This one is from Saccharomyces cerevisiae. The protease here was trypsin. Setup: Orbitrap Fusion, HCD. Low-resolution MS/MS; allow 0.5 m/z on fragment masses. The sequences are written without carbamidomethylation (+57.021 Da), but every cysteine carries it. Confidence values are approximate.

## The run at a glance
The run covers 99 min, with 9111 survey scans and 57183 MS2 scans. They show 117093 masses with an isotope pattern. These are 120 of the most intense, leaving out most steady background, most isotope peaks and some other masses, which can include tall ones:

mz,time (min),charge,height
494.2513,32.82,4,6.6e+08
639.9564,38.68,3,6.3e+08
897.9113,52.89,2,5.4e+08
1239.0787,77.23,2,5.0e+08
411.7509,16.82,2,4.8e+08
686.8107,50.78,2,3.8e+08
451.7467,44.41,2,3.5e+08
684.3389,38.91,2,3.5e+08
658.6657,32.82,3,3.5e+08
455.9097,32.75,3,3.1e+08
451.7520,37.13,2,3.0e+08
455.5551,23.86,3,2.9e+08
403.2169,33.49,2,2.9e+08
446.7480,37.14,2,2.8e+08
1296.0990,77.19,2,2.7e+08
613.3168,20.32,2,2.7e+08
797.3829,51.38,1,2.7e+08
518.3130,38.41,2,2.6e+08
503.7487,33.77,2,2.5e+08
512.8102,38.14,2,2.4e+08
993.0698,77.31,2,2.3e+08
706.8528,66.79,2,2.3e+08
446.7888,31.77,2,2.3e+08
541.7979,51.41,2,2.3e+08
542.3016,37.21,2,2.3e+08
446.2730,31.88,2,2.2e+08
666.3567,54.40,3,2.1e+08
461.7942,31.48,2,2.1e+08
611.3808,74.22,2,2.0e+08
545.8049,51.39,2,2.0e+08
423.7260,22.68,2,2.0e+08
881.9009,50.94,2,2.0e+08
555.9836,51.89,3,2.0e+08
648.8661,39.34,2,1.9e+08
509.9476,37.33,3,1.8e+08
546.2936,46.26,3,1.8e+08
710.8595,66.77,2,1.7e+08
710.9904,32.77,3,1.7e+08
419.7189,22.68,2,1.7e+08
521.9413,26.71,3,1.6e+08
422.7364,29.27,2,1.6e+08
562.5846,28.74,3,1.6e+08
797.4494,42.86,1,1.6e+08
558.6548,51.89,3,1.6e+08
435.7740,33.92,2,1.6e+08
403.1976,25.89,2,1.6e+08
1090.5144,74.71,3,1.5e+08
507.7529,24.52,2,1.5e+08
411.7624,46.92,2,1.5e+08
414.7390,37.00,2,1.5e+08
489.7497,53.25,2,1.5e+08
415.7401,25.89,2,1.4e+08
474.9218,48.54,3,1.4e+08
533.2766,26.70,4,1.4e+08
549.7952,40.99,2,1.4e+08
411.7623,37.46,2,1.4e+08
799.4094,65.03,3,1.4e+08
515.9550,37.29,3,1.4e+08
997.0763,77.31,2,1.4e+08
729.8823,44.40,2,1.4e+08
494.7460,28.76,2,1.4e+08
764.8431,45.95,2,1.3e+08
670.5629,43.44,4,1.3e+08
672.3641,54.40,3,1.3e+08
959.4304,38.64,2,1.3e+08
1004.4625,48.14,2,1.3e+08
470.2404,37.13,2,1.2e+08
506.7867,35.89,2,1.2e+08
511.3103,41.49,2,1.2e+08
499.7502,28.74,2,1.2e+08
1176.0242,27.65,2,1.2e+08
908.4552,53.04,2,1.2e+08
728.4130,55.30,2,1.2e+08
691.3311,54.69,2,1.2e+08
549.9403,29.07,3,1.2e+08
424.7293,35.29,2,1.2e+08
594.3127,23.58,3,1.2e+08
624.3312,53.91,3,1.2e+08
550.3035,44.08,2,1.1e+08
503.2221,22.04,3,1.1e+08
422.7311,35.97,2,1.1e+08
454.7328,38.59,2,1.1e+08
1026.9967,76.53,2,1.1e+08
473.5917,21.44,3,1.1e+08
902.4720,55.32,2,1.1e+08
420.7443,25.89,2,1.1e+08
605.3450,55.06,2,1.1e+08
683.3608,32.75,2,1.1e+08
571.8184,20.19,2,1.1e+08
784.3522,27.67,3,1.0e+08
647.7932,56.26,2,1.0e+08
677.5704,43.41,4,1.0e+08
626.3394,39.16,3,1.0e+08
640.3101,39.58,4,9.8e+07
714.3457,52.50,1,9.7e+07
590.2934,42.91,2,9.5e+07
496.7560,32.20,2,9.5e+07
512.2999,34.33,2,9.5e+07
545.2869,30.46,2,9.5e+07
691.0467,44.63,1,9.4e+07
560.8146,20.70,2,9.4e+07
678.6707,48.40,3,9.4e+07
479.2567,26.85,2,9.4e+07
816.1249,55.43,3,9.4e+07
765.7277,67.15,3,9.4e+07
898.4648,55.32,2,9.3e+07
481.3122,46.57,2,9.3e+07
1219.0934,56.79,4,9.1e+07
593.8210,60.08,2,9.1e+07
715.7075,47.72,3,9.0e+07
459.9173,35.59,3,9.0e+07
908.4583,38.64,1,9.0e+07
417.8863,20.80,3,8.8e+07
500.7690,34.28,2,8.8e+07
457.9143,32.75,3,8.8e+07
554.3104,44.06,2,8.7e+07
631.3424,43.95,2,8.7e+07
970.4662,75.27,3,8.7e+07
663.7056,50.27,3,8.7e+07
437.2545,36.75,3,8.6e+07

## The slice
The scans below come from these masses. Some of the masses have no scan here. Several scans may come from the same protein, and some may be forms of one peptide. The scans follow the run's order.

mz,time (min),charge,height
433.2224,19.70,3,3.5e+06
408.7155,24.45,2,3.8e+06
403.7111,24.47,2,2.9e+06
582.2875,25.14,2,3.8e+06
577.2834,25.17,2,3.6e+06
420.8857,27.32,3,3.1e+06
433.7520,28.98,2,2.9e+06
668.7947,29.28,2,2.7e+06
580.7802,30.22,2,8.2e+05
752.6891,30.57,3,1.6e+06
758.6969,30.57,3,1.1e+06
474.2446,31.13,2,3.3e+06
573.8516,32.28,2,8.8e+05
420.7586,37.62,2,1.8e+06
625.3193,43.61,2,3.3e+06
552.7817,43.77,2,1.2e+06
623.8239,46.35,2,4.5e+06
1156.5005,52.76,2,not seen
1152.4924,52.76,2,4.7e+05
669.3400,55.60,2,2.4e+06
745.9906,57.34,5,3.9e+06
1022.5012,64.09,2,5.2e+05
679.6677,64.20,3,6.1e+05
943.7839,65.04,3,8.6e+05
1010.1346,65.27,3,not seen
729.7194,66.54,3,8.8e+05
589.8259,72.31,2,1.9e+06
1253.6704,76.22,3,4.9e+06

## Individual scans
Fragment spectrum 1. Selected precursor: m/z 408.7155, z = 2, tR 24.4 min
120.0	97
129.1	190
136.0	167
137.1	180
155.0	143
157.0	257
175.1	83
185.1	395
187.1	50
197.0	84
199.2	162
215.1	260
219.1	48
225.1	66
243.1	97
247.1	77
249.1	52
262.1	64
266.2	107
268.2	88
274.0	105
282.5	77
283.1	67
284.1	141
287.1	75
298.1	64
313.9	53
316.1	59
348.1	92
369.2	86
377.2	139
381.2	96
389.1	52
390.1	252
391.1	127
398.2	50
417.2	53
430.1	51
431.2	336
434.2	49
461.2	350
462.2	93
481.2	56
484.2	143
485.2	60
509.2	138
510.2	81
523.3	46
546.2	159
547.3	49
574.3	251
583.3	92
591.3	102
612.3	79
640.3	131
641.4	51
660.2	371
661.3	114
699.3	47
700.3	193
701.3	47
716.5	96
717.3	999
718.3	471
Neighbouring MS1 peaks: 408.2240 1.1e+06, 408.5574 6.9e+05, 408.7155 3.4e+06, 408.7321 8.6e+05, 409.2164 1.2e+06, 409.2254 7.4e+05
Peak annotations: 717.3 -> y6+; 718.3 -> y6+ isotope; 185.1 -> y1+; 660.2 -> y5+; 431.2 -> y3+; 157.0 -> b2+; 129.1 -> a2+; 546.2 -> y4+; 284.1 -> y2+; 661.3 -> y5+ isotope; 266.2 -> y2-H2O+; 243.1 -> a3+; 120.0 -> F immonium; 369.2 -> b4-NH3+; 547.3 -> y4+ isotope; 699.3 -> y6-H2O+
Possible identities: {"VGNDFVR(+10)": "99%"}
From: Protein SNQ2 (SNQ2, P32568) (or a close relative)

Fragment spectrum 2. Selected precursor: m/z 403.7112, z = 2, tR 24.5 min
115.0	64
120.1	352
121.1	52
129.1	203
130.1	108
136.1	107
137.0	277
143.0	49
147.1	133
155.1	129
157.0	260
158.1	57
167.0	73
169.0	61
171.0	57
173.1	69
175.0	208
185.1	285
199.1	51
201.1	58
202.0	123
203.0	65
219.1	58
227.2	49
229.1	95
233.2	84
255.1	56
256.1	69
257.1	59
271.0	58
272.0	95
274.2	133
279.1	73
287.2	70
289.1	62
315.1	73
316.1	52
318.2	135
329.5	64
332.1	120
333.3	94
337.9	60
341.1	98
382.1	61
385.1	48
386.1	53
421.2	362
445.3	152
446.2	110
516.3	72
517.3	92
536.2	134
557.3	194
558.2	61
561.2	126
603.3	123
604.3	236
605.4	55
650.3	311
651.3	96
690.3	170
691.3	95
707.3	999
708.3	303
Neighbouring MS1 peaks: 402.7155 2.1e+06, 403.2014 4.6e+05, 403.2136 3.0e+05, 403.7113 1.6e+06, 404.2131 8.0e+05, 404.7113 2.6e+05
Compared with scan 1, this peptide measures about 10.01 Da lighter. Recurring here: that scan's b2+. Moved by the same mass: that scan's y1+ to 175.0, y2+ to 274.2, y3+ to 421.2, y4+ to 536.2, y5+ to 650.3.
Peak annotations: 707.3 -> y6+; 421.2 -> y3+; 120.1 -> F immonium; 650.3 -> y5+; 708.3 -> y6+ isotope; 157.0 -> b2+; 604.3 -> a6+; 175.0 -> y1+; 129.1 -> a2+; 690.3 -> y6-NH3+; 536.2 -> y4+; 274.2 -> y2+; 651.3 -> y5+ isotope; 691.3 -> y6-NH3+ isotope; 516.3 -> b5-NH3+; 256.1 -> y2-H2O+; 386.1 -> b4+
Possible identities: {"VGNDFVR": "99%"}
From: Protein SNQ2 (SNQ2, P32568) (or a close relative)

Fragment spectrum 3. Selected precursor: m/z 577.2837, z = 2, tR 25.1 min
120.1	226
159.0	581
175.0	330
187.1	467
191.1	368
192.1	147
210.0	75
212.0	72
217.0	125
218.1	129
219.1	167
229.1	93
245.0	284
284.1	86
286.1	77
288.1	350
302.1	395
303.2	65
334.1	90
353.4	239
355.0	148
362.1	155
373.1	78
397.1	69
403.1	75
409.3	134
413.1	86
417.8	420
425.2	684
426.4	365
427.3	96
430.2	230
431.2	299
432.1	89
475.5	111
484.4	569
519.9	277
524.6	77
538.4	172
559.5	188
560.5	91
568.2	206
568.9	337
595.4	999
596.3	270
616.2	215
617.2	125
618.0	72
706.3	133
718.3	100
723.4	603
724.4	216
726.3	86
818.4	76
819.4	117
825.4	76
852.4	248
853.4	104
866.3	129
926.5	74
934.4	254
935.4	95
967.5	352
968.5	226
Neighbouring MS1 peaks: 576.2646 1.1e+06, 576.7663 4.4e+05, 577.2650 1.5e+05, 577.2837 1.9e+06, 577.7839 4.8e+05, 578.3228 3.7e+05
Peak annotations: 595.4 -> y5+; 425.2 -> y3+; 723.4 -> y6+; 159.0 -> a2+; 484.4 -> y8++; 187.1 -> b2+; 302.1 -> b3+; 967.5 -> y8+; 288.1 -> y2+; 175.0 -> y1+; 431.2 -> b4+; 519.9 -> y9++; 596.3 -> y5+ isotope; 852.4 -> y7+; 968.5 -> y8+ isotope; 724.4 -> y6+ isotope; 616.2 -> b6+; 568.2 -> precursor-H2O++; 538.4 -> y4+; 362.1 -> y6++; 866.3 -> b8+; 853.4 -> y7+ isotope; 432.1 -> b4+ isotope; 284.1 -> b3-H2O+; 413.1 -> b4-H2O+; 403.1 -> a4+
Possible identities: {"DADEQGIHIR": "99%"}
From: Protein SNQ2 (SNQ2, P32568)

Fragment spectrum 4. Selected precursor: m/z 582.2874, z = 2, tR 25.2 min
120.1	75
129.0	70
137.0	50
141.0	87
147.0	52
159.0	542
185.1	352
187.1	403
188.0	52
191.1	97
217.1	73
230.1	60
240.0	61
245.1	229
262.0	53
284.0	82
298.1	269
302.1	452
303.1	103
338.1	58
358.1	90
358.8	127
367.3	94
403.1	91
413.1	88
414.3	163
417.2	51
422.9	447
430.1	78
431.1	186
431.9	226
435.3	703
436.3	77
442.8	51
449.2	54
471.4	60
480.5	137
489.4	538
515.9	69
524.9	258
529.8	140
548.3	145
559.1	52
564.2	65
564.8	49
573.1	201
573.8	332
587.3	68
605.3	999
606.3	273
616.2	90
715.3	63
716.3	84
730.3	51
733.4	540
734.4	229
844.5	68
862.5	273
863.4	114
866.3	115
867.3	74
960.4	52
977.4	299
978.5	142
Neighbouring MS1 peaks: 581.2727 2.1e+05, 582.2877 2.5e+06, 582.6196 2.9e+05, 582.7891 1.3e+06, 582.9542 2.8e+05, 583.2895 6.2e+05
Relative to scan 3, the neutral mass is about 10.01 Da heavier. Shared peaks include scan 3's b2+, b3+, b4+, b6+ and b8+. Shifted by that mass: scan 3's y1+ to 185.1, y2+ to 298.1, y3+ to 435.3, y4+ to 548.3, y5+ to 605.3.
Peak annotations: 605.3 -> y5+; 435.3 -> y3+; 159.0 -> a2+; 733.4 -> y6+; 489.4 -> y8++; 302.1 -> b3+; 187.1 -> b2+; 185.1 -> y1+; 977.4 -> y8+; 606.3 -> y5+ isotope; 862.5 -> y7+; 298.1 -> y2+; 524.9 -> y9++; 734.4 -> y6+ isotope; 431.9 -> y7++; 573.1 -> precursor-H2O++; 431.1 -> b4+; 548.3 -> y4+; 978.5 -> y8+ isotope; 866.3 -> b8+; 863.4 -> y7+ isotope; 367.3 -> y6++; 403.1 -> a4+; 616.2 -> b6+; 413.1 -> b4-H2O+; 716.3 -> y6-NH3+; 284.0 -> b3-H2O+; 436.3 -> y3+ isotope; 867.3 -> b8+ isotope; 844.5 -> y7-H2O+; 587.3 -> y5-H2O+; 715.3 -> y6-H2O+; 559.1 -> b5+; 960.4 -> y8-NH3+; 417.2 -> y3-H2O+
Possible identities: {"DADEQGIHIR(+10)": "99%"}
From: Protein SNQ2 (SNQ2, P32568)

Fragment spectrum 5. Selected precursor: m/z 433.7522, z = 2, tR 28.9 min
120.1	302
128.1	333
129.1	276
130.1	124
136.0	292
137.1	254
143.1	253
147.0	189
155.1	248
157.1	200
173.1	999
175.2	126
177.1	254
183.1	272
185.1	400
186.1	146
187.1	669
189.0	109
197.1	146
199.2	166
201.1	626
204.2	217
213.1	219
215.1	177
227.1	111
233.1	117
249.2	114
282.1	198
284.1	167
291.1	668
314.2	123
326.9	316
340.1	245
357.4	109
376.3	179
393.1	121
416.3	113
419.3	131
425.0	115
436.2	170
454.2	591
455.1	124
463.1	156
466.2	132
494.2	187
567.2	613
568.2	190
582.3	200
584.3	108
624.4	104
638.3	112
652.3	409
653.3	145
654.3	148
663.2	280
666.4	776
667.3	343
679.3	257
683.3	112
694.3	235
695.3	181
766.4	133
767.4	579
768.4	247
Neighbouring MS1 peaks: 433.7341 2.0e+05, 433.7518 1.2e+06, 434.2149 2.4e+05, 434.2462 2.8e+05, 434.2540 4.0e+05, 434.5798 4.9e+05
Peak annotations: 173.1 -> a2+; 666.4 -> y6+; 291.1 -> y3+; 201.1 -> b2+; 567.2 -> y5+; 454.2 -> y4+; 767.4 -> y7+; 667.3 -> y6+ isotope; 136.0 -> Y immonium; 663.2 -> b6+; 183.1 -> b2-H2O+; 768.4 -> y7+ isotope; 204.2 -> y2+; 282.1 -> b3-H2O+; 568.2 -> y5+ isotope; 147.0 -> y1+; 284.1 -> y5++; 455.1 -> y4+ isotope; 425.0 -> precursor-H2O++
Possible identities: {"VTVLYSGK": "99%"}
From: Protein SNQ2 (SNQ2, P32568)

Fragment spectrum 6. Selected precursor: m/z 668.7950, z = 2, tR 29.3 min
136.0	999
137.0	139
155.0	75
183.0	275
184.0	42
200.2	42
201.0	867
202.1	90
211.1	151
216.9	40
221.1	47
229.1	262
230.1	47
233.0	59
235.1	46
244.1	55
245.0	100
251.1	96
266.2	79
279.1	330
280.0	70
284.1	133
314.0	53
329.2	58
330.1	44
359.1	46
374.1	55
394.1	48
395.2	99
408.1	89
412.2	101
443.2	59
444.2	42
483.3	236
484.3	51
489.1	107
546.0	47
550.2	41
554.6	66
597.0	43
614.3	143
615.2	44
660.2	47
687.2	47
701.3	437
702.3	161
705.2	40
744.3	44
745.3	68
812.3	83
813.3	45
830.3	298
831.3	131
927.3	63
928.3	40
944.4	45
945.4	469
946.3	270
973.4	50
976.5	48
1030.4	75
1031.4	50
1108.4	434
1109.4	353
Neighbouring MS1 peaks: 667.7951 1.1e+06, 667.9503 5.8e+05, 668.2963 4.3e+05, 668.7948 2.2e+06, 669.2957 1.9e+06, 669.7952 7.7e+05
Peak annotations: 136.0 -> Y immonium; 201.0 -> a2+; 945.4 -> y8+; 701.3 -> y6+; 1108.4 -> y9+; 1109.4 -> y9+ isotope; 830.3 -> y7+; 946.3 -> y8+ isotope; 229.1 -> b2+; 483.3 -> y4+; 702.3 -> y6+ isotope; 211.1 -> b2-H2O+; 614.3 -> y5+; 284.1 -> y2+; 831.3 -> y7+ isotope; 489.1 -> b4-H2O+; 412.2 -> y3+; 395.2 -> y3-NH3+; 812.3 -> y7-H2O+; 266.2 -> y2-H2O+; 155.0 -> y1+; 927.3 -> y8-H2O+; 374.1 -> b3-H2O+; 484.3 -> y4+ isotope; 394.1 -> y3-H2O+; 615.2 -> y5+ isotope; 705.2 -> b6-H2O+
Possible identities: {"EVYDESMAQEK(+8)": "99%"}
From: Protein SNQ2 (SNQ2, P32568)

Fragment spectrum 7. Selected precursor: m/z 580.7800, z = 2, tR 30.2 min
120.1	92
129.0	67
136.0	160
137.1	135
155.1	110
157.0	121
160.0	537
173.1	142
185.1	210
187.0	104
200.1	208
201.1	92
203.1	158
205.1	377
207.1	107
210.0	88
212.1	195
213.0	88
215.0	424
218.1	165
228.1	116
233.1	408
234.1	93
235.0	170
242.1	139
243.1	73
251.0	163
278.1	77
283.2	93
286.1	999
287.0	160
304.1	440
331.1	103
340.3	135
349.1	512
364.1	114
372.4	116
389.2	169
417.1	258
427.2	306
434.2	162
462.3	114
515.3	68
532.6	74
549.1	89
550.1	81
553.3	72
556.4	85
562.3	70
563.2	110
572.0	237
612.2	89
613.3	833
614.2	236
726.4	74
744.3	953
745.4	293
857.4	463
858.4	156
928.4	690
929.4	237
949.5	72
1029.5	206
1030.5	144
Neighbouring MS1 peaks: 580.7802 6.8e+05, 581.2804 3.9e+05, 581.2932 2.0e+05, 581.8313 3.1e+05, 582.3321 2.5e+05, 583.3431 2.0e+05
Peak annotations: 286.1 -> b3-H2O+; 744.3 -> y8+; 613.3 -> y7+; 928.4 -> y10+; 857.4 -> y9+; 304.1 -> b3+; 215.0 -> b2-H2O+; 233.1 -> b2+; 205.1 -> a2+; 427.2 -> y5+; 745.4 -> y8+ isotope; 417.1 -> b4+; 572.0 -> precursor-H2O++; 929.4 -> y10+ isotope; 614.2 -> y7+ isotope; 1029.5 -> y11+; 212.1 -> y2+; 389.2 -> a4+; 858.4 -> y9+ isotope; 1030.5 -> y11+ isotope; 340.3 -> y4+; 155.1 -> y1+; 283.2 -> y3+; 556.4 -> y6+; 726.4 -> y8-H2O+; 949.5 -> b10+; 515.3 -> y11++
Possible identities: {"MTALMGESGAGK(+8)": "99%"}
From: Protein SNQ2 (SNQ2, P32568) (or a close relative)

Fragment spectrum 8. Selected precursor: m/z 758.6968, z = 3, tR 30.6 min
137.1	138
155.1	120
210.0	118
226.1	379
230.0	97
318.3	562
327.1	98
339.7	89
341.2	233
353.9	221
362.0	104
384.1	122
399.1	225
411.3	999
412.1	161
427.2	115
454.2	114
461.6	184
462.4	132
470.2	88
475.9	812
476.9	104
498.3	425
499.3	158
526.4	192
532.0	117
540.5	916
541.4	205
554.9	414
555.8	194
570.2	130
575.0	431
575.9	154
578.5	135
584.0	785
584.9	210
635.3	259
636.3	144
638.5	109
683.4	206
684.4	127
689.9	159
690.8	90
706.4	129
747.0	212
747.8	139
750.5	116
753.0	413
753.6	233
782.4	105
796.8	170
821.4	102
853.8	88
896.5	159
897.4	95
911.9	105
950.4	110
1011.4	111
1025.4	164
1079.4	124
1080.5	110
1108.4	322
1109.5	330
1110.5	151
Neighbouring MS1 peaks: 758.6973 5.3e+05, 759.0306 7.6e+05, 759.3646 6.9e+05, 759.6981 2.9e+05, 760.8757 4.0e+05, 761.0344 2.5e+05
Peak annotations: 411.3 -> b7++; 540.5 -> b9++; 475.9 -> b8++; 584.0 -> b10++; 318.3 -> b5++; 575.0 -> b10-H2O++; 498.3 -> b4+; 554.9 -> y10++; 753.0 -> precursor-H2O+++; 226.1 -> y2+; 1108.4 -> y10+; 635.3 -> b5+; 341.2 -> y3+; 353.9 -> b6++; 747.0 -> b13++; 683.4 -> y6+; 796.8 -> b14++; 1025.4 -> b18++; 689.9 -> b12++; 896.5 -> y8+; 499.3 -> b4+ isotope; 137.1 -> y1-H2O+; 706.4 -> b6+; 1079.4 -> b9+; 155.1 -> y1+; 427.2 -> b3+; 454.2 -> y4+; 1011.4 -> y9+; 950.4 -> b8+; 782.4 -> y7+; 821.4 -> b7+; 897.4 -> y8+ isotope; 470.2 -> a4+
Possible identities: {"R(+10)FIAHADEESPDNVNDIDAK(+8)": "99%"}
From: Protein SNQ2 (SNQ2, P32568)

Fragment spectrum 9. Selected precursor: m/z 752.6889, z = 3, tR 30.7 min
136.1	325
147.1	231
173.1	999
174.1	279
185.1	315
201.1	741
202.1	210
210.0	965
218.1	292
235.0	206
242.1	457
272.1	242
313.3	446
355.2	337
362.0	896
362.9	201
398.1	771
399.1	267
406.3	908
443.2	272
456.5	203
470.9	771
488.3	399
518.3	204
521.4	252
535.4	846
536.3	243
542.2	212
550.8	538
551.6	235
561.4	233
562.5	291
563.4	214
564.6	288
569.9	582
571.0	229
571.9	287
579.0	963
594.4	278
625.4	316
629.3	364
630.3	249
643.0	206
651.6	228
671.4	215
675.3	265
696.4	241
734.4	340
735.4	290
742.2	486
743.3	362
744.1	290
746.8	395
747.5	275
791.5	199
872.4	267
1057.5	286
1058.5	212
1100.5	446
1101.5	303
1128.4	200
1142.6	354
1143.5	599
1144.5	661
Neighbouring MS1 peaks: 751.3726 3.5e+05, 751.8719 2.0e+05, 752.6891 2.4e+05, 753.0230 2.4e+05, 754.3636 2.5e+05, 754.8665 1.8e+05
Peak annotations: 579.0 -> b10++; 406.3 -> b7++; 535.4 -> b9++; 470.9 -> b8++; 550.8 -> y10++; 742.2 -> b13++; 1100.5 -> y10+; 313.3 -> b5++; 488.3 -> b4+; 746.8 -> precursor-H2O+++; 625.4 -> b5+; 1101.5 -> y10+ isotope; 218.1 -> y2+; 594.4 -> y11++; 675.3 -> y6+; 696.4 -> b6+; 561.4 -> y5+; 147.1 -> y1+; 791.5 -> b14++
Possible identities: {"RFIAHADEESPDNVNDIDAK": "99%"}
From: Protein SNQ2 (SNQ2, P32568)

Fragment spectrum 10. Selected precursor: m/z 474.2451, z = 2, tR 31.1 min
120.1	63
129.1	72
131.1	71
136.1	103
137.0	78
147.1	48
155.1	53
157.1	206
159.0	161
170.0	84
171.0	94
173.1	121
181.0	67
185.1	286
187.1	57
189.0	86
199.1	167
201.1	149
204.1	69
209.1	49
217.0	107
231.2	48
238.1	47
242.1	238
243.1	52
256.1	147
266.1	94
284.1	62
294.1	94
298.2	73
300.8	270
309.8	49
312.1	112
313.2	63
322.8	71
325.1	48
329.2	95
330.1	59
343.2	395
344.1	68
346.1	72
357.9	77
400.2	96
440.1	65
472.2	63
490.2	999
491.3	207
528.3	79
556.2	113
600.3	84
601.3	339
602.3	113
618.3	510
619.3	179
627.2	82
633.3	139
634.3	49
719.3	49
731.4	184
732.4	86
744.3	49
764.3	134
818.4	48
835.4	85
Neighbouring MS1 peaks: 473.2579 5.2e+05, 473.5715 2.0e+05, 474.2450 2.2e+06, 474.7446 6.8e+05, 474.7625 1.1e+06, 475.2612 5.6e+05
Peak annotations: 490.2 -> y4+; 618.3 -> y5+; 343.2 -> y3+; 601.3 -> y5-NH3+; 185.1 -> y1+; 491.3 -> y4+ isotope; 731.4 -> y6+; 619.3 -> y5+ isotope; 199.1 -> b2-H2O+; 256.1 -> y2+; 602.3 -> y5-NH3+ isotope; 312.1 -> b3-H2O+; 217.0 -> b2+; 189.0 -> a2+; 732.4 -> y6+ isotope; 600.3 -> y5-H2O+; 440.1 -> b4-H2O+; 472.2 -> y4-H2O+; 120.1 -> F immonium; 330.1 -> b3+; 309.8 -> y5++; 818.4 -> y7+; 325.1 -> y3-H2O+; 238.1 -> y2-H2O+
Possible identities: {"ESLQFSAR(+10)": "99%"}
From: Protein SNQ2 (SNQ2, P32568) (or a close relative)

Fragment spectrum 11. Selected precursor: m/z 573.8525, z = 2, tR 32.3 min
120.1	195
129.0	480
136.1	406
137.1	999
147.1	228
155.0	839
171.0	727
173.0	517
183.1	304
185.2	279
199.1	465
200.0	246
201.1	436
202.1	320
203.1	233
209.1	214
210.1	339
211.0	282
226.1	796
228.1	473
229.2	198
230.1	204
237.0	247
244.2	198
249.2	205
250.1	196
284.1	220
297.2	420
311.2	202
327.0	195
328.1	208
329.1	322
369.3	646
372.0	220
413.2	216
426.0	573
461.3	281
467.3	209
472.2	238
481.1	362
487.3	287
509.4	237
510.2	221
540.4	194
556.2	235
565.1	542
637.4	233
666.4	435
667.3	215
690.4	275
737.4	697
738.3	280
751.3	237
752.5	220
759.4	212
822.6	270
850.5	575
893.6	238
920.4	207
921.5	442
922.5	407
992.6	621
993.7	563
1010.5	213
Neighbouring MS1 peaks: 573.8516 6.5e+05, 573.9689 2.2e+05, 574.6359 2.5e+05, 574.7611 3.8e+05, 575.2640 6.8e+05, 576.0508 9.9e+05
Peak annotations: 137.1 -> y1-H2O+; 155.0 -> y1+; 226.1 -> y2+; 737.4 -> b7+; 369.3 -> b7++; 992.6 -> b10+; 850.5 -> b8+; 565.1 -> precursor-H2O++; 921.5 -> b9+; 666.4 -> b6+; 297.2 -> y3+; 461.3 -> b9++; 738.3 -> b7+ isotope; 893.6 -> a9+; 509.4 -> a5+; 667.3 -> b6+ isotope; 209.1 -> y2-NH3+; 249.2 -> b2-NH3+
Possible identities: {"R(+10)VSIAEALAAK(+8)": "98%"}
From: Protein SNQ2 (SNQ2, P32568) (or a close relative)

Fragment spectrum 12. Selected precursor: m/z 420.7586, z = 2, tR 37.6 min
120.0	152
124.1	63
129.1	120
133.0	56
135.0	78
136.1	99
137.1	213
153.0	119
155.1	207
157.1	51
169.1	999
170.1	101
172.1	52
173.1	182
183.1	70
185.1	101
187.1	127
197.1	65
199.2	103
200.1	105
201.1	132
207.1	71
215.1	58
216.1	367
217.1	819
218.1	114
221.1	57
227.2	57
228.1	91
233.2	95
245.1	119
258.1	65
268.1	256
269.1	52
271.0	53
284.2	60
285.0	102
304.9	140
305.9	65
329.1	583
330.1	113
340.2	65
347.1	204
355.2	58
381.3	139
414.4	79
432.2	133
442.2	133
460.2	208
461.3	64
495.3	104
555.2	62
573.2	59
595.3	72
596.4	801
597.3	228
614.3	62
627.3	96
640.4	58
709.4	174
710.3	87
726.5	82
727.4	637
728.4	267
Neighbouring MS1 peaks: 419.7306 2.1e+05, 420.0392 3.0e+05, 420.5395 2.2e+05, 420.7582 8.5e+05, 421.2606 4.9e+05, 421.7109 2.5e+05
Peak annotations: 217.1 -> a2+; 596.4 -> y5+; 727.4 -> y6+; 728.4 -> y6+ isotope; 268.1 -> y2+; 597.3 -> y5+ isotope; 137.1 -> y1-H2O+; 460.2 -> b4+; 155.1 -> y1+; 709.4 -> y6-H2O+; 381.3 -> y3+; 432.2 -> a4+; 442.2 -> b4-H2O+; 245.1 -> b2+; 495.3 -> y4+; 710.3 -> y6-H2O+ isotope; 461.3 -> b4+ isotope; 555.2 -> b5-H2O+; 573.2 -> b5+; 227.2 -> b2-H2O+
Possible identities: {"IMTNLLK(+8)": "99%"}
From: Protein SNQ2 (SNQ2, P32568)

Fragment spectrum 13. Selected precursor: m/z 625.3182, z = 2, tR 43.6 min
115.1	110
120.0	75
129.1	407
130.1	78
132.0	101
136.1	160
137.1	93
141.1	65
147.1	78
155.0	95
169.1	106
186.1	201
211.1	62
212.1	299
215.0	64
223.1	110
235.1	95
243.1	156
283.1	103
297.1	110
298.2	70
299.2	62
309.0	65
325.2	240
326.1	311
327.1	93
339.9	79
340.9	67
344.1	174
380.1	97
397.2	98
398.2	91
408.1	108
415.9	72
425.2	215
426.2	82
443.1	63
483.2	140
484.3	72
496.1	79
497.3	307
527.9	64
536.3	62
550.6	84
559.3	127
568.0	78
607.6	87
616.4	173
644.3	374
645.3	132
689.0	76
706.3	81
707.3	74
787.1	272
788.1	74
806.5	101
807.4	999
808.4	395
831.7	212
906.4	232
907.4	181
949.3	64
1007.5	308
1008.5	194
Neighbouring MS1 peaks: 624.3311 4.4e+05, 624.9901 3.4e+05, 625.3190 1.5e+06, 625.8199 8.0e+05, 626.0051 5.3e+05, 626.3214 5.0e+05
Peak annotations: 807.4 -> y7+; 808.4 -> y7+ isotope; 644.3 -> y6+; 326.1 -> b4-H2O+; 1007.5 -> y9+; 497.3 -> y5+; 212.1 -> y2+; 325.2 -> y3+; 906.4 -> y8+; 425.2 -> b5-H2O+; 1008.5 -> y9+ isotope; 344.1 -> b4+; 616.4 -> precursor-H2O++; 136.1 -> Y immonium; 243.1 -> b3+; 645.3 -> y6+ isotope; 115.1 -> b2+; 155.0 -> y1+; 120.0 -> F immonium; 215.0 -> a3+; 443.1 -> b5+
Possible identities: {"GGQTVYFGDIGK(+8)": "99%"}
From: Protein SNQ2 (SNQ2, P32568)

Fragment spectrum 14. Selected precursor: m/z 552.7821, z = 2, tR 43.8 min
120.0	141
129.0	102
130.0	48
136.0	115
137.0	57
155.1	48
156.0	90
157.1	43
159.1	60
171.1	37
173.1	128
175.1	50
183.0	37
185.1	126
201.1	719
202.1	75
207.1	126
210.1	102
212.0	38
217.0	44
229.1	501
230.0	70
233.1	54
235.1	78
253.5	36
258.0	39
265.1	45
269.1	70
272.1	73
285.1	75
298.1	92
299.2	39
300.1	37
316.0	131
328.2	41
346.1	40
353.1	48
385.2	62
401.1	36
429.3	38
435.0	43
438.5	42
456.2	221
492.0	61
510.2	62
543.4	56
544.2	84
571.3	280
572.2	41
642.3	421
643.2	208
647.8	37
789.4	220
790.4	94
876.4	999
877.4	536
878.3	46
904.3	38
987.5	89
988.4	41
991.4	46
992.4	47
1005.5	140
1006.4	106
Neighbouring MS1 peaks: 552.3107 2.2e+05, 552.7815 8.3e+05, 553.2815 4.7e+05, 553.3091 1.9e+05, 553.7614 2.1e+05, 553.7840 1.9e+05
Peak annotations: 876.4 -> y8+; 201.1 -> a2+; 877.4 -> y8+ isotope; 229.1 -> b2+; 642.3 -> y6+; 571.3 -> y5+; 456.2 -> y4+; 789.4 -> y7+; 643.2 -> y6+ isotope; 120.0 -> F immonium; 1005.5 -> y9+; 316.0 -> b3+; 185.1 -> y1+; 1006.4 -> y9+ isotope; 790.4 -> y7+ isotope; 298.1 -> b3-H2O+; 987.5 -> y9-H2O+; 272.1 -> y2+; 385.2 -> y3+; 572.2 -> y5+ isotope
Possible identities: {"VESFADALSR(+10)": "99%"}
From: Protein SNQ2 (SNQ2, P32568)

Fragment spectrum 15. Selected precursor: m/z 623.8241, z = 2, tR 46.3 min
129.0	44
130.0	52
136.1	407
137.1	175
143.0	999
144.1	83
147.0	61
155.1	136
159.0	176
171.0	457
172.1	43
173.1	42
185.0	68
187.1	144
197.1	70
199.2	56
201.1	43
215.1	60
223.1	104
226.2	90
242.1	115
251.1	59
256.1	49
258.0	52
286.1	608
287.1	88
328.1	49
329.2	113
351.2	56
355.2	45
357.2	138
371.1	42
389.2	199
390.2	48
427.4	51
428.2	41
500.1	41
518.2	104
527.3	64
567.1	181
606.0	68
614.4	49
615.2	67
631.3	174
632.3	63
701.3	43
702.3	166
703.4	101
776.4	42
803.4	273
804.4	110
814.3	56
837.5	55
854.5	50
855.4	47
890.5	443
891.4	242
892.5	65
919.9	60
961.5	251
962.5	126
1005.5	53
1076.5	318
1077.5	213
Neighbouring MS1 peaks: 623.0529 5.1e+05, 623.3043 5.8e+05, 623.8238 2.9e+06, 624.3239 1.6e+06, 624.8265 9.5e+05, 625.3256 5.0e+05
Peak annotations: 143.0 -> a2+; 286.1 -> b3+; 171.0 -> b2+; 890.5 -> y8+; 136.1 -> Y immonium; 1076.5 -> y10+; 803.4 -> y7+; 961.5 -> y9+; 891.4 -> y8+ isotope; 1077.5 -> y10+ isotope; 389.2 -> y3+; 631.3 -> y5+; 702.3 -> y6+; 357.2 -> b4+; 155.1 -> y1+; 962.5 -> y9+ isotope; 329.2 -> a4+; 804.4 -> y7+ isotope; 518.2 -> y4+; 226.2 -> y2+; 527.3 -> b6-H2O+; 632.3 -> y5+ isotope; 614.4 -> y5-NH3+; 390.2 -> y3+ isotope; 500.1 -> y4-H2O+
Possible identities: {"GLDASTALEYAK(+8)": "99%"}
From: Protein SNQ2 (SNQ2, P32568)

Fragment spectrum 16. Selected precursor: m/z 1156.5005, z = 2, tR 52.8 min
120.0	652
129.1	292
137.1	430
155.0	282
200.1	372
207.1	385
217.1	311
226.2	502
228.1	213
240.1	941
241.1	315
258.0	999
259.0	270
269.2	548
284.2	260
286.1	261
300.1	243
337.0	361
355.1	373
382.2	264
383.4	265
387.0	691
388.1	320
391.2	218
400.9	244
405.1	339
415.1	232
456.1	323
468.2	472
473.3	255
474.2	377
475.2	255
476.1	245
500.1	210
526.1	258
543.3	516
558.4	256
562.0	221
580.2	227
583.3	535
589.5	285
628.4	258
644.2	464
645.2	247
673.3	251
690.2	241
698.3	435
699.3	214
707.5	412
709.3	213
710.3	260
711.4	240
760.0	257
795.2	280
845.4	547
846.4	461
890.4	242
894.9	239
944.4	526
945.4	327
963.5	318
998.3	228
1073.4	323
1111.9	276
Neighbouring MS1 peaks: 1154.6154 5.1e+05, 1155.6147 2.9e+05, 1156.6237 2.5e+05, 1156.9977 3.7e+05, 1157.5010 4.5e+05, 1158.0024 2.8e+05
Peak annotations: 258.0 -> b2+; 240.1 -> b2-H2O+; 387.0 -> b3-H2O+; 120.0 -> F immonium; 845.4 -> y7+; 583.3 -> y5+; 944.4 -> y8+; 226.2 -> y2+; 468.2 -> y4+; 698.3 -> y6+; 137.1 -> y1-H2O+; 474.2 -> b4-H2O+; 355.1 -> y3+; 405.1 -> b3+; 945.4 -> y8+ isotope; 1073.4 -> y9+; 155.0 -> y1+; 795.2 -> b7+; 690.2 -> b6-H2O+; 699.3 -> y6+ isotope
Possible identities: {"EQFSSESSGANDEVFDDLEAK(+8)": "99%"}
From: Protein SNQ2 (SNQ2, P32568)

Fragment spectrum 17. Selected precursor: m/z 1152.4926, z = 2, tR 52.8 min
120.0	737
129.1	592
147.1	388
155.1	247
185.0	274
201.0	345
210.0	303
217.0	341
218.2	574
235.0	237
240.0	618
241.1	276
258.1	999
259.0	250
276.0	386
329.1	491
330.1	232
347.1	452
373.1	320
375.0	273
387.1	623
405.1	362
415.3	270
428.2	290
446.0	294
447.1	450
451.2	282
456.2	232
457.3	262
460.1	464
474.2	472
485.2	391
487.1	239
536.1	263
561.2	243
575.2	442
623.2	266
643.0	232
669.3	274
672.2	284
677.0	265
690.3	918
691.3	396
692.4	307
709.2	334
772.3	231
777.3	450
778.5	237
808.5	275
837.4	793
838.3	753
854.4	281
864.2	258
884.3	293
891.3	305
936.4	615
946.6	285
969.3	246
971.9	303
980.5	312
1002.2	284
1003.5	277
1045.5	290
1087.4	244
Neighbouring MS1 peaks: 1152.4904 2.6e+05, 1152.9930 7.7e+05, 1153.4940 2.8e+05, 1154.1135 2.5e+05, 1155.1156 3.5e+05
Against scan 16, the neutral mass is about 8.02 Da lighter. The peaks in common include scan 16's b2+ and b3+. Shifted by that mass: scan 16's y1+ to 147.1, y2+ to 218.2, y3+ to 347.1, y4+ to 460.1, y5+ to 575.2.
Peak annotations: 258.1 -> b2+; 690.3 -> y6+; 837.4 -> y7+; 120.0 -> F immonium; 387.1 -> b3-H2O+; 240.0 -> b2-H2O+; 936.4 -> y8+; 129.1 -> y1-H2O+; 218.2 -> y2+; 474.2 -> b4-H2O+; 460.1 -> y4+; 347.1 -> y3+; 777.3 -> b7-H2O+; 575.2 -> y5+; 691.3 -> y6+ isotope; 147.1 -> y1+; 405.1 -> b3+; 672.2 -> y6-H2O+; 854.4 -> a8+; 561.2 -> b5-H2O+; 778.5 -> b7-H2O+ isotope
Possible identities: {"EQFSSESSGANDEVFDDLEAK": "99%"}
From: Protein SNQ2 (SNQ2, P32568)

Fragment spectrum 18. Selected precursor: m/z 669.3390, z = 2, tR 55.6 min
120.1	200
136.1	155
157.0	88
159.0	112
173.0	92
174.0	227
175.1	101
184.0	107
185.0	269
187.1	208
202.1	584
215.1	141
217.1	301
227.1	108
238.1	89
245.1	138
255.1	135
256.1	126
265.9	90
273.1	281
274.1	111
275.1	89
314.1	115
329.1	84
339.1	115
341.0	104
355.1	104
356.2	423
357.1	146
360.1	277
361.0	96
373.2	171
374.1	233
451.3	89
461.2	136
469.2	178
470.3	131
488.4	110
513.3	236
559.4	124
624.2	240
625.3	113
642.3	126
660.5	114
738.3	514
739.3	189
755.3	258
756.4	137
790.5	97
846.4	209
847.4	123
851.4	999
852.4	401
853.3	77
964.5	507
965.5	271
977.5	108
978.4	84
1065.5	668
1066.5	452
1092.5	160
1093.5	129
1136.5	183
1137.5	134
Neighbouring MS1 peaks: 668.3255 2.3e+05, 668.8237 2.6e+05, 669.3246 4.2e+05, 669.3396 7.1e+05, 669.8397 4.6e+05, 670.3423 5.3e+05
Peak annotations: 851.4 -> y6+; 1065.5 -> y8+; 202.1 -> b2+; 738.3 -> y5+; 964.5 -> y7+; 1066.5 -> y8+ isotope; 356.2 -> b4-H2O+; 852.4 -> y6+ isotope; 273.1 -> b3+; 965.5 -> y7+ isotope; 185.0 -> b2-NH3+ or y1+; 624.2 -> y4+; 374.1 -> b4+; 174.0 -> a2+; 120.1 -> F immonium; 739.3 -> y5+ isotope; 1136.5 -> y9+; 469.2 -> b5-H2O+; 136.1 -> Y immonium; 245.1 -> a3+; 461.2 -> y3+; 255.1 -> b3-H2O+; 1137.5 -> y9+ isotope; 314.1 -> y2+; 660.5 -> precursor-H2O++; 625.3 -> y4+ isotope; 184.0 -> b2-H2O+
Possible identities: {"NSATILNYFER(+10)": "99%"}
From: Protein SNQ2 (SNQ2, P32568)

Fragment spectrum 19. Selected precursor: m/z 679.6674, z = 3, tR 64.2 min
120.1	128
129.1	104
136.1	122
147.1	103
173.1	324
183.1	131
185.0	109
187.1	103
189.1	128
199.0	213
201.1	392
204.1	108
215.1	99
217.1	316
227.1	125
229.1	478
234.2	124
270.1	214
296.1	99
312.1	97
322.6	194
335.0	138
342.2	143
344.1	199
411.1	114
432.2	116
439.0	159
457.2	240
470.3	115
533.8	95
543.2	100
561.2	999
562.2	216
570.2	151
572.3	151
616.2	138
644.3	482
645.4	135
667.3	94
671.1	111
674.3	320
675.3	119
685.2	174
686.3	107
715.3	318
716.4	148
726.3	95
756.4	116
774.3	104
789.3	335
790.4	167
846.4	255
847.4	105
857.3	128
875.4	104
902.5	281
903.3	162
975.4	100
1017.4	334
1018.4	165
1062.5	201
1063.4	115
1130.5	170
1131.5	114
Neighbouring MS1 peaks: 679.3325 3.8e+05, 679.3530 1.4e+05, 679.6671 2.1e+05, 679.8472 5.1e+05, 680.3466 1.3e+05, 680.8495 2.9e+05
Peak annotations: 644.3 -> y6+; 715.3 -> y7+; 217.1 -> b2+; 846.4 -> y8+; 270.1 -> b3-H2O+; 199.0 -> b2-H2O+; 1062.5 -> y10+; 322.6 -> y6++; 685.2 -> b7-H2O+; 716.4 -> y7+ isotope; 616.2 -> b6+; 645.4 -> y6+ isotope; 189.1 -> a2+; 857.3 -> b9-H2O+; 234.2 -> y2+; 432.2 -> y4+; 1063.4 -> y10+ isotope; 129.1 -> y1-H2O+; 774.3 -> b8+; 875.4 -> b9+; 147.1 -> y1+; 975.4 -> y9+; 667.3 -> y13++
Possible identities: {"DTASQISATVSEMAPDVVSK via the M+1 peak": "99%"}
From: Protein SNQ2 (SNQ2, P32568)

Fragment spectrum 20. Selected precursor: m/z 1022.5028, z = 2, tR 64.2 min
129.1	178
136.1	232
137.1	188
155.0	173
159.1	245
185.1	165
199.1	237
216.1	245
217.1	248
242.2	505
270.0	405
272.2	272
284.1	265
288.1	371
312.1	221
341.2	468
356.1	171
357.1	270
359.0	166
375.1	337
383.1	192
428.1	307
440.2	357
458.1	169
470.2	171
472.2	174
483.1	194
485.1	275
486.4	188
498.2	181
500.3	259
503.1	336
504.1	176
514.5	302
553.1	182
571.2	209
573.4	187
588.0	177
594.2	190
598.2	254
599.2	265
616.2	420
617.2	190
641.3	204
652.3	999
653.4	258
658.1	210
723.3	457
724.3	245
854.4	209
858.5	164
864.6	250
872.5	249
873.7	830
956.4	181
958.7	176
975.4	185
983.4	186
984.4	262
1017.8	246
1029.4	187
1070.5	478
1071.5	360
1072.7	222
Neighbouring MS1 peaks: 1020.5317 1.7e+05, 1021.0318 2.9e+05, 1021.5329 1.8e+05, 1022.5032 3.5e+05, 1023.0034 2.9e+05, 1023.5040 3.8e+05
Peak annotations: 652.3 -> y6+; 242.2 -> y2+; 1070.5 -> y10+; 341.2 -> y3+; 723.3 -> y7+; 616.2 -> b6+; 270.0 -> b3-H2O+; 288.1 -> b3+; 1071.5 -> y10+ isotope; 440.2 -> y4+; 375.1 -> b4+; 503.1 -> b5+; 485.1 -> b5-H2O+; 357.1 -> b4-H2O+; 599.2 -> b6-NH3+; 653.4 -> y6+ isotope; 598.2 -> b6-H2O+; 217.1 -> b2+; 724.3 -> y7+ isotope; 854.4 -> y8+; 617.2 -> b6+ isotope; 983.4 -> y9+; 956.4 -> b10-H2O+; 155.0 -> y1+
Possible identities: {"DTASQISATVSEMAPDVVSK(+8)": "99%"}
From: Protein SNQ2 (SNQ2, P32568)

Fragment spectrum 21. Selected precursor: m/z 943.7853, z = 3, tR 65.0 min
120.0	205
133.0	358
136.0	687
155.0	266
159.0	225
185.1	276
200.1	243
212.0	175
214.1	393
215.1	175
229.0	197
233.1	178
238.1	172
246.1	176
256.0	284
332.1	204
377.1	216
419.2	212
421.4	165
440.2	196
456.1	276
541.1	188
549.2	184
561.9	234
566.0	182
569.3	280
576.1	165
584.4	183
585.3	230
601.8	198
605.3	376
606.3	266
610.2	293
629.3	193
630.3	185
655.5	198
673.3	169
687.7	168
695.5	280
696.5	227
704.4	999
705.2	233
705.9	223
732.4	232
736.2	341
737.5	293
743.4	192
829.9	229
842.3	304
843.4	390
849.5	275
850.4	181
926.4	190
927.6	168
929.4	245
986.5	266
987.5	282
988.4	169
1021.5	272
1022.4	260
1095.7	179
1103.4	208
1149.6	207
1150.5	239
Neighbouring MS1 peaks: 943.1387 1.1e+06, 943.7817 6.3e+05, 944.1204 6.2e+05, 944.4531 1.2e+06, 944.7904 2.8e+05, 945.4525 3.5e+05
Peak annotations: 704.4 -> y15++; 136.0 -> Y immonium; 605.3 -> y7+; 736.2 -> y8+; 842.3 -> b7+; 849.5 -> y9+; 1021.5 -> y11+; 986.5 -> b9+; 929.4 -> b8+; 419.2 -> y5+; 1149.6 -> b10+; 332.1 -> y4+; 629.3 -> b5+; 743.4 -> b6+; 850.4 -> y9+ isotope
Possible identities: {"RMLLDNVSGYCIPGTMTALMGESGAGK": "99%"}
From: Protein SNQ2 (SNQ2, P32568)

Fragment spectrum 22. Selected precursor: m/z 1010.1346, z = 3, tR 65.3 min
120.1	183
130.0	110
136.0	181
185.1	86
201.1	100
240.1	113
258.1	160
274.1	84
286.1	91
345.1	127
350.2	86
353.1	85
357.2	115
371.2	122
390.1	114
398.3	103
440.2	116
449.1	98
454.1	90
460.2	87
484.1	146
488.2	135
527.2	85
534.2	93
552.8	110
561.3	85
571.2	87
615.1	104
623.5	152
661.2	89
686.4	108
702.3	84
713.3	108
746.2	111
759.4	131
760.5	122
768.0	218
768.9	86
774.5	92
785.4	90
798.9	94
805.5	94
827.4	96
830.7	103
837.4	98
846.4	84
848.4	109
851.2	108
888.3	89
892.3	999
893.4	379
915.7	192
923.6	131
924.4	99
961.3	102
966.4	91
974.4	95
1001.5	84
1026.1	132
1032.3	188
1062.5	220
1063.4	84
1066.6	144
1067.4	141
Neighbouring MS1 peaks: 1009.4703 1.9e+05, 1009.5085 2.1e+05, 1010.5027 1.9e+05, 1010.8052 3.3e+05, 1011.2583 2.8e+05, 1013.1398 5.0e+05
Peak annotations: 892.3 -> y7+; 893.4 -> y7+ isotope; 1062.5 -> y9+; 1032.3 -> b10+; 120.1 -> F immonium; 136.0 -> Y immonium; 440.2 -> b5-H2O+; 130.0 -> y1-NH3+; 686.4 -> b7+ or b15-H2O++; 398.3 -> y6++; 961.3 -> b9+; 201.1 -> b2+; 571.2 -> b6+; 1063.4 -> y9+ isotope
Possible identities: {"VTAGEIDQFAGGVSGEVAYDGIPQEEMMK": "90%"}
From: Protein SNQ2 (SNQ2, P32568)

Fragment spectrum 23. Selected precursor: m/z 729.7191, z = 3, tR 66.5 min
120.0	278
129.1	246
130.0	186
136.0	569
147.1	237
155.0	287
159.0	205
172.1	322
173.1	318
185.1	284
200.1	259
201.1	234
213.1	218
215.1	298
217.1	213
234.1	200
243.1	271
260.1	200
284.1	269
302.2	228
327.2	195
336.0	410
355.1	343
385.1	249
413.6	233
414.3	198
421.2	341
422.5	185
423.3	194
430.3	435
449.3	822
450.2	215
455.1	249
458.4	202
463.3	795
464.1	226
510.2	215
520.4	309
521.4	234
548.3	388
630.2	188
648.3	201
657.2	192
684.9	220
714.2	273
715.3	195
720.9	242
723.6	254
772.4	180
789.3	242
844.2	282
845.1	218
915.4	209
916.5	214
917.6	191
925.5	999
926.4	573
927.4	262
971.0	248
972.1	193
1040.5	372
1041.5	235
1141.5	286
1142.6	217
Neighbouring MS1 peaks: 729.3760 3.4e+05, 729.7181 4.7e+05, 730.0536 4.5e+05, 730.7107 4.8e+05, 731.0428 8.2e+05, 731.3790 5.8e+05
Peak annotations: 925.5 -> y8+; 463.3 -> y8++; 926.4 -> y8+ isotope; 1040.5 -> y9+; 355.1 -> b4-NH3+ or y3-H2O+; 172.1 -> a2+; 1141.5 -> y10+; 844.2 -> y15++; 120.0 -> F immonium; 714.2 -> y13++ or y6+; 243.1 -> y2-NH3+; 284.1 -> b3-NH3+; 200.1 -> b2+; 723.6 -> precursor-H2O+++; 147.1 -> y1+; 1041.5 -> y9+ isotope; 1142.6 -> y10+ isotope; 510.2 -> y4+; 915.4 -> b9-H2O+; 648.3 -> b6+; 260.1 -> y2+; 657.2 -> y5+; 630.2 -> b6-H2O+
Possible identities: {"QATAEFLTALTDPNGFHLIK": "99%"}
From: Protein SNQ2 (SNQ2, P32568)

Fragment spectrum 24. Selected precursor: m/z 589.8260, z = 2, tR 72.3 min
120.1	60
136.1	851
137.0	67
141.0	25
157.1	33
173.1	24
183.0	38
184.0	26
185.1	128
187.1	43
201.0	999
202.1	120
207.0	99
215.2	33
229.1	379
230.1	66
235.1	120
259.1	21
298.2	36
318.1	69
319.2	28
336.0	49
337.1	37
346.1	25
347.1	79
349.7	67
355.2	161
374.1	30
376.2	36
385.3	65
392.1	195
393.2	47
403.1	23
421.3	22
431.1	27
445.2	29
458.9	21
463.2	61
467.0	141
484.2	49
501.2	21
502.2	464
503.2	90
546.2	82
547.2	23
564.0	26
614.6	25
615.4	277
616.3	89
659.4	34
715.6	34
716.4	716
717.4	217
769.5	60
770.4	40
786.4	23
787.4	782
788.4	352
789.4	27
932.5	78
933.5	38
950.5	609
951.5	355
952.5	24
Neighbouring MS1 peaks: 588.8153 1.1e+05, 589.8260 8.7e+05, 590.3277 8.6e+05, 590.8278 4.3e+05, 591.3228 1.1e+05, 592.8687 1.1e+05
Peak annotations: 201.0 -> a2+; 136.1 -> Y immonium; 787.4 -> y7+; 716.4 -> y6+; 950.5 -> y8+; 502.2 -> y4+; 229.1 -> b2+; 951.5 -> y8+ isotope; 788.4 -> y7+ isotope; 615.4 -> y5+; 717.4 -> y6+ isotope; 392.1 -> b3+; 355.2 -> y3+; 467.0 -> y8-H2O++; 185.1 -> y1+; 503.2 -> y4+ isotope; 616.3 -> y5+ isotope; 546.2 -> b5-H2O+; 932.5 -> y8-H2O+; 463.2 -> b4+; 769.5 -> y7-H2O+; 120.1 -> F immonium; 484.2 -> y4-H2O+; 393.2 -> b3+ isotope; 298.2 -> y2+; 659.4 -> b6-H2O+; 374.1 -> b3-H2O+; 445.2 -> b4-H2O+; 547.2 -> b5-H2O+ isotope
Possible identities: {"DLYATIFGLR(+10)": "99%"}
From: Protein SNQ2 (SNQ2, P32568)

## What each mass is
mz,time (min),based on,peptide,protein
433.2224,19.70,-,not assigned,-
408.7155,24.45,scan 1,VGNDFVR(+10),SNQ2 (or a close relative)
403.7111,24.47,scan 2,VGNDFVR,SNQ2 (or a close relative)
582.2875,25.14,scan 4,DADEQGIHIR(+10),SNQ2
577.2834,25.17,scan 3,DADEQGIHIR,SNQ2
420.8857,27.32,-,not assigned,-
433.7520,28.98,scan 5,VTVLYSGK,SNQ2
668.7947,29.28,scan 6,EVYDESMAQEK(+8),SNQ2
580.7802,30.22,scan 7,MTALMGESGAGK(+8),SNQ2 (or a close relative)
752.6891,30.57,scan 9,RFIAHADEESPDNVNDIDAK,SNQ2
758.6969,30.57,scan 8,R(+10)FIAHADEESPDNVNDIDAK(+8),SNQ2
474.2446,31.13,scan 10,ESLQFSAR(+10),SNQ2 (or a close relative)
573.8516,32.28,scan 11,R(+10)VSIAEALAAK(+8),SNQ2 (or a close relative)
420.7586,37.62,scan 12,IMTNLLK(+8),SNQ2
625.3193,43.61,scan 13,GGQTVYFGDIGK(+8),SNQ2
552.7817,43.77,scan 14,VESFADALSR(+10),SNQ2
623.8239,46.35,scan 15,GLDASTALEYAK(+8),SNQ2
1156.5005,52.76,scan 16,EQFSSESSGANDEVFDDLEAK(+8),SNQ2
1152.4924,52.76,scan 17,EQFSSESSGANDEVFDDLEAK,SNQ2
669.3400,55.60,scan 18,NSATILNYFER(+10),SNQ2
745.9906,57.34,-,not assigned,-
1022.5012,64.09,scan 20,DTASQISATVSEMAPDVVSK(+8),SNQ2
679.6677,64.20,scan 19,DTASQISATVSEMAPDVVSK via the M+1 peak,SNQ2
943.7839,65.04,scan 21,RMLLDNVSGYCIPGTMTALMGESGAGK,SNQ2
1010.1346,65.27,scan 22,VTAGEIDQFAGGVSGEVAYDGIPQEEMMK,SNQ2
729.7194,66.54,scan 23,QATAEFLTALTDPNGFHLIK,SNQ2
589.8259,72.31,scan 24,DLYATIFGLR(+10),SNQ2
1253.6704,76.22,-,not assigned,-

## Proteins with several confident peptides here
- Scans 1, 2, 3, 4, 5, 6, 7, 8, 9, 10, 11, 12, 13, 14, 15, 16, 17, 18, 19, 20, 21, 22, 23 and 24: 19 peptides of Protein SNQ2 (SNQ2, P32568). These scans cover residues 58-87, 117-126, 205-233, 285-294, 301-307, 316-326, 338-349, 353-359, 380-387, 412-431, 476-486, 810-850, 869-895, 946-953 and 1070-1092 of its 1501 residues. 4 of the peptides could also come from a close relative.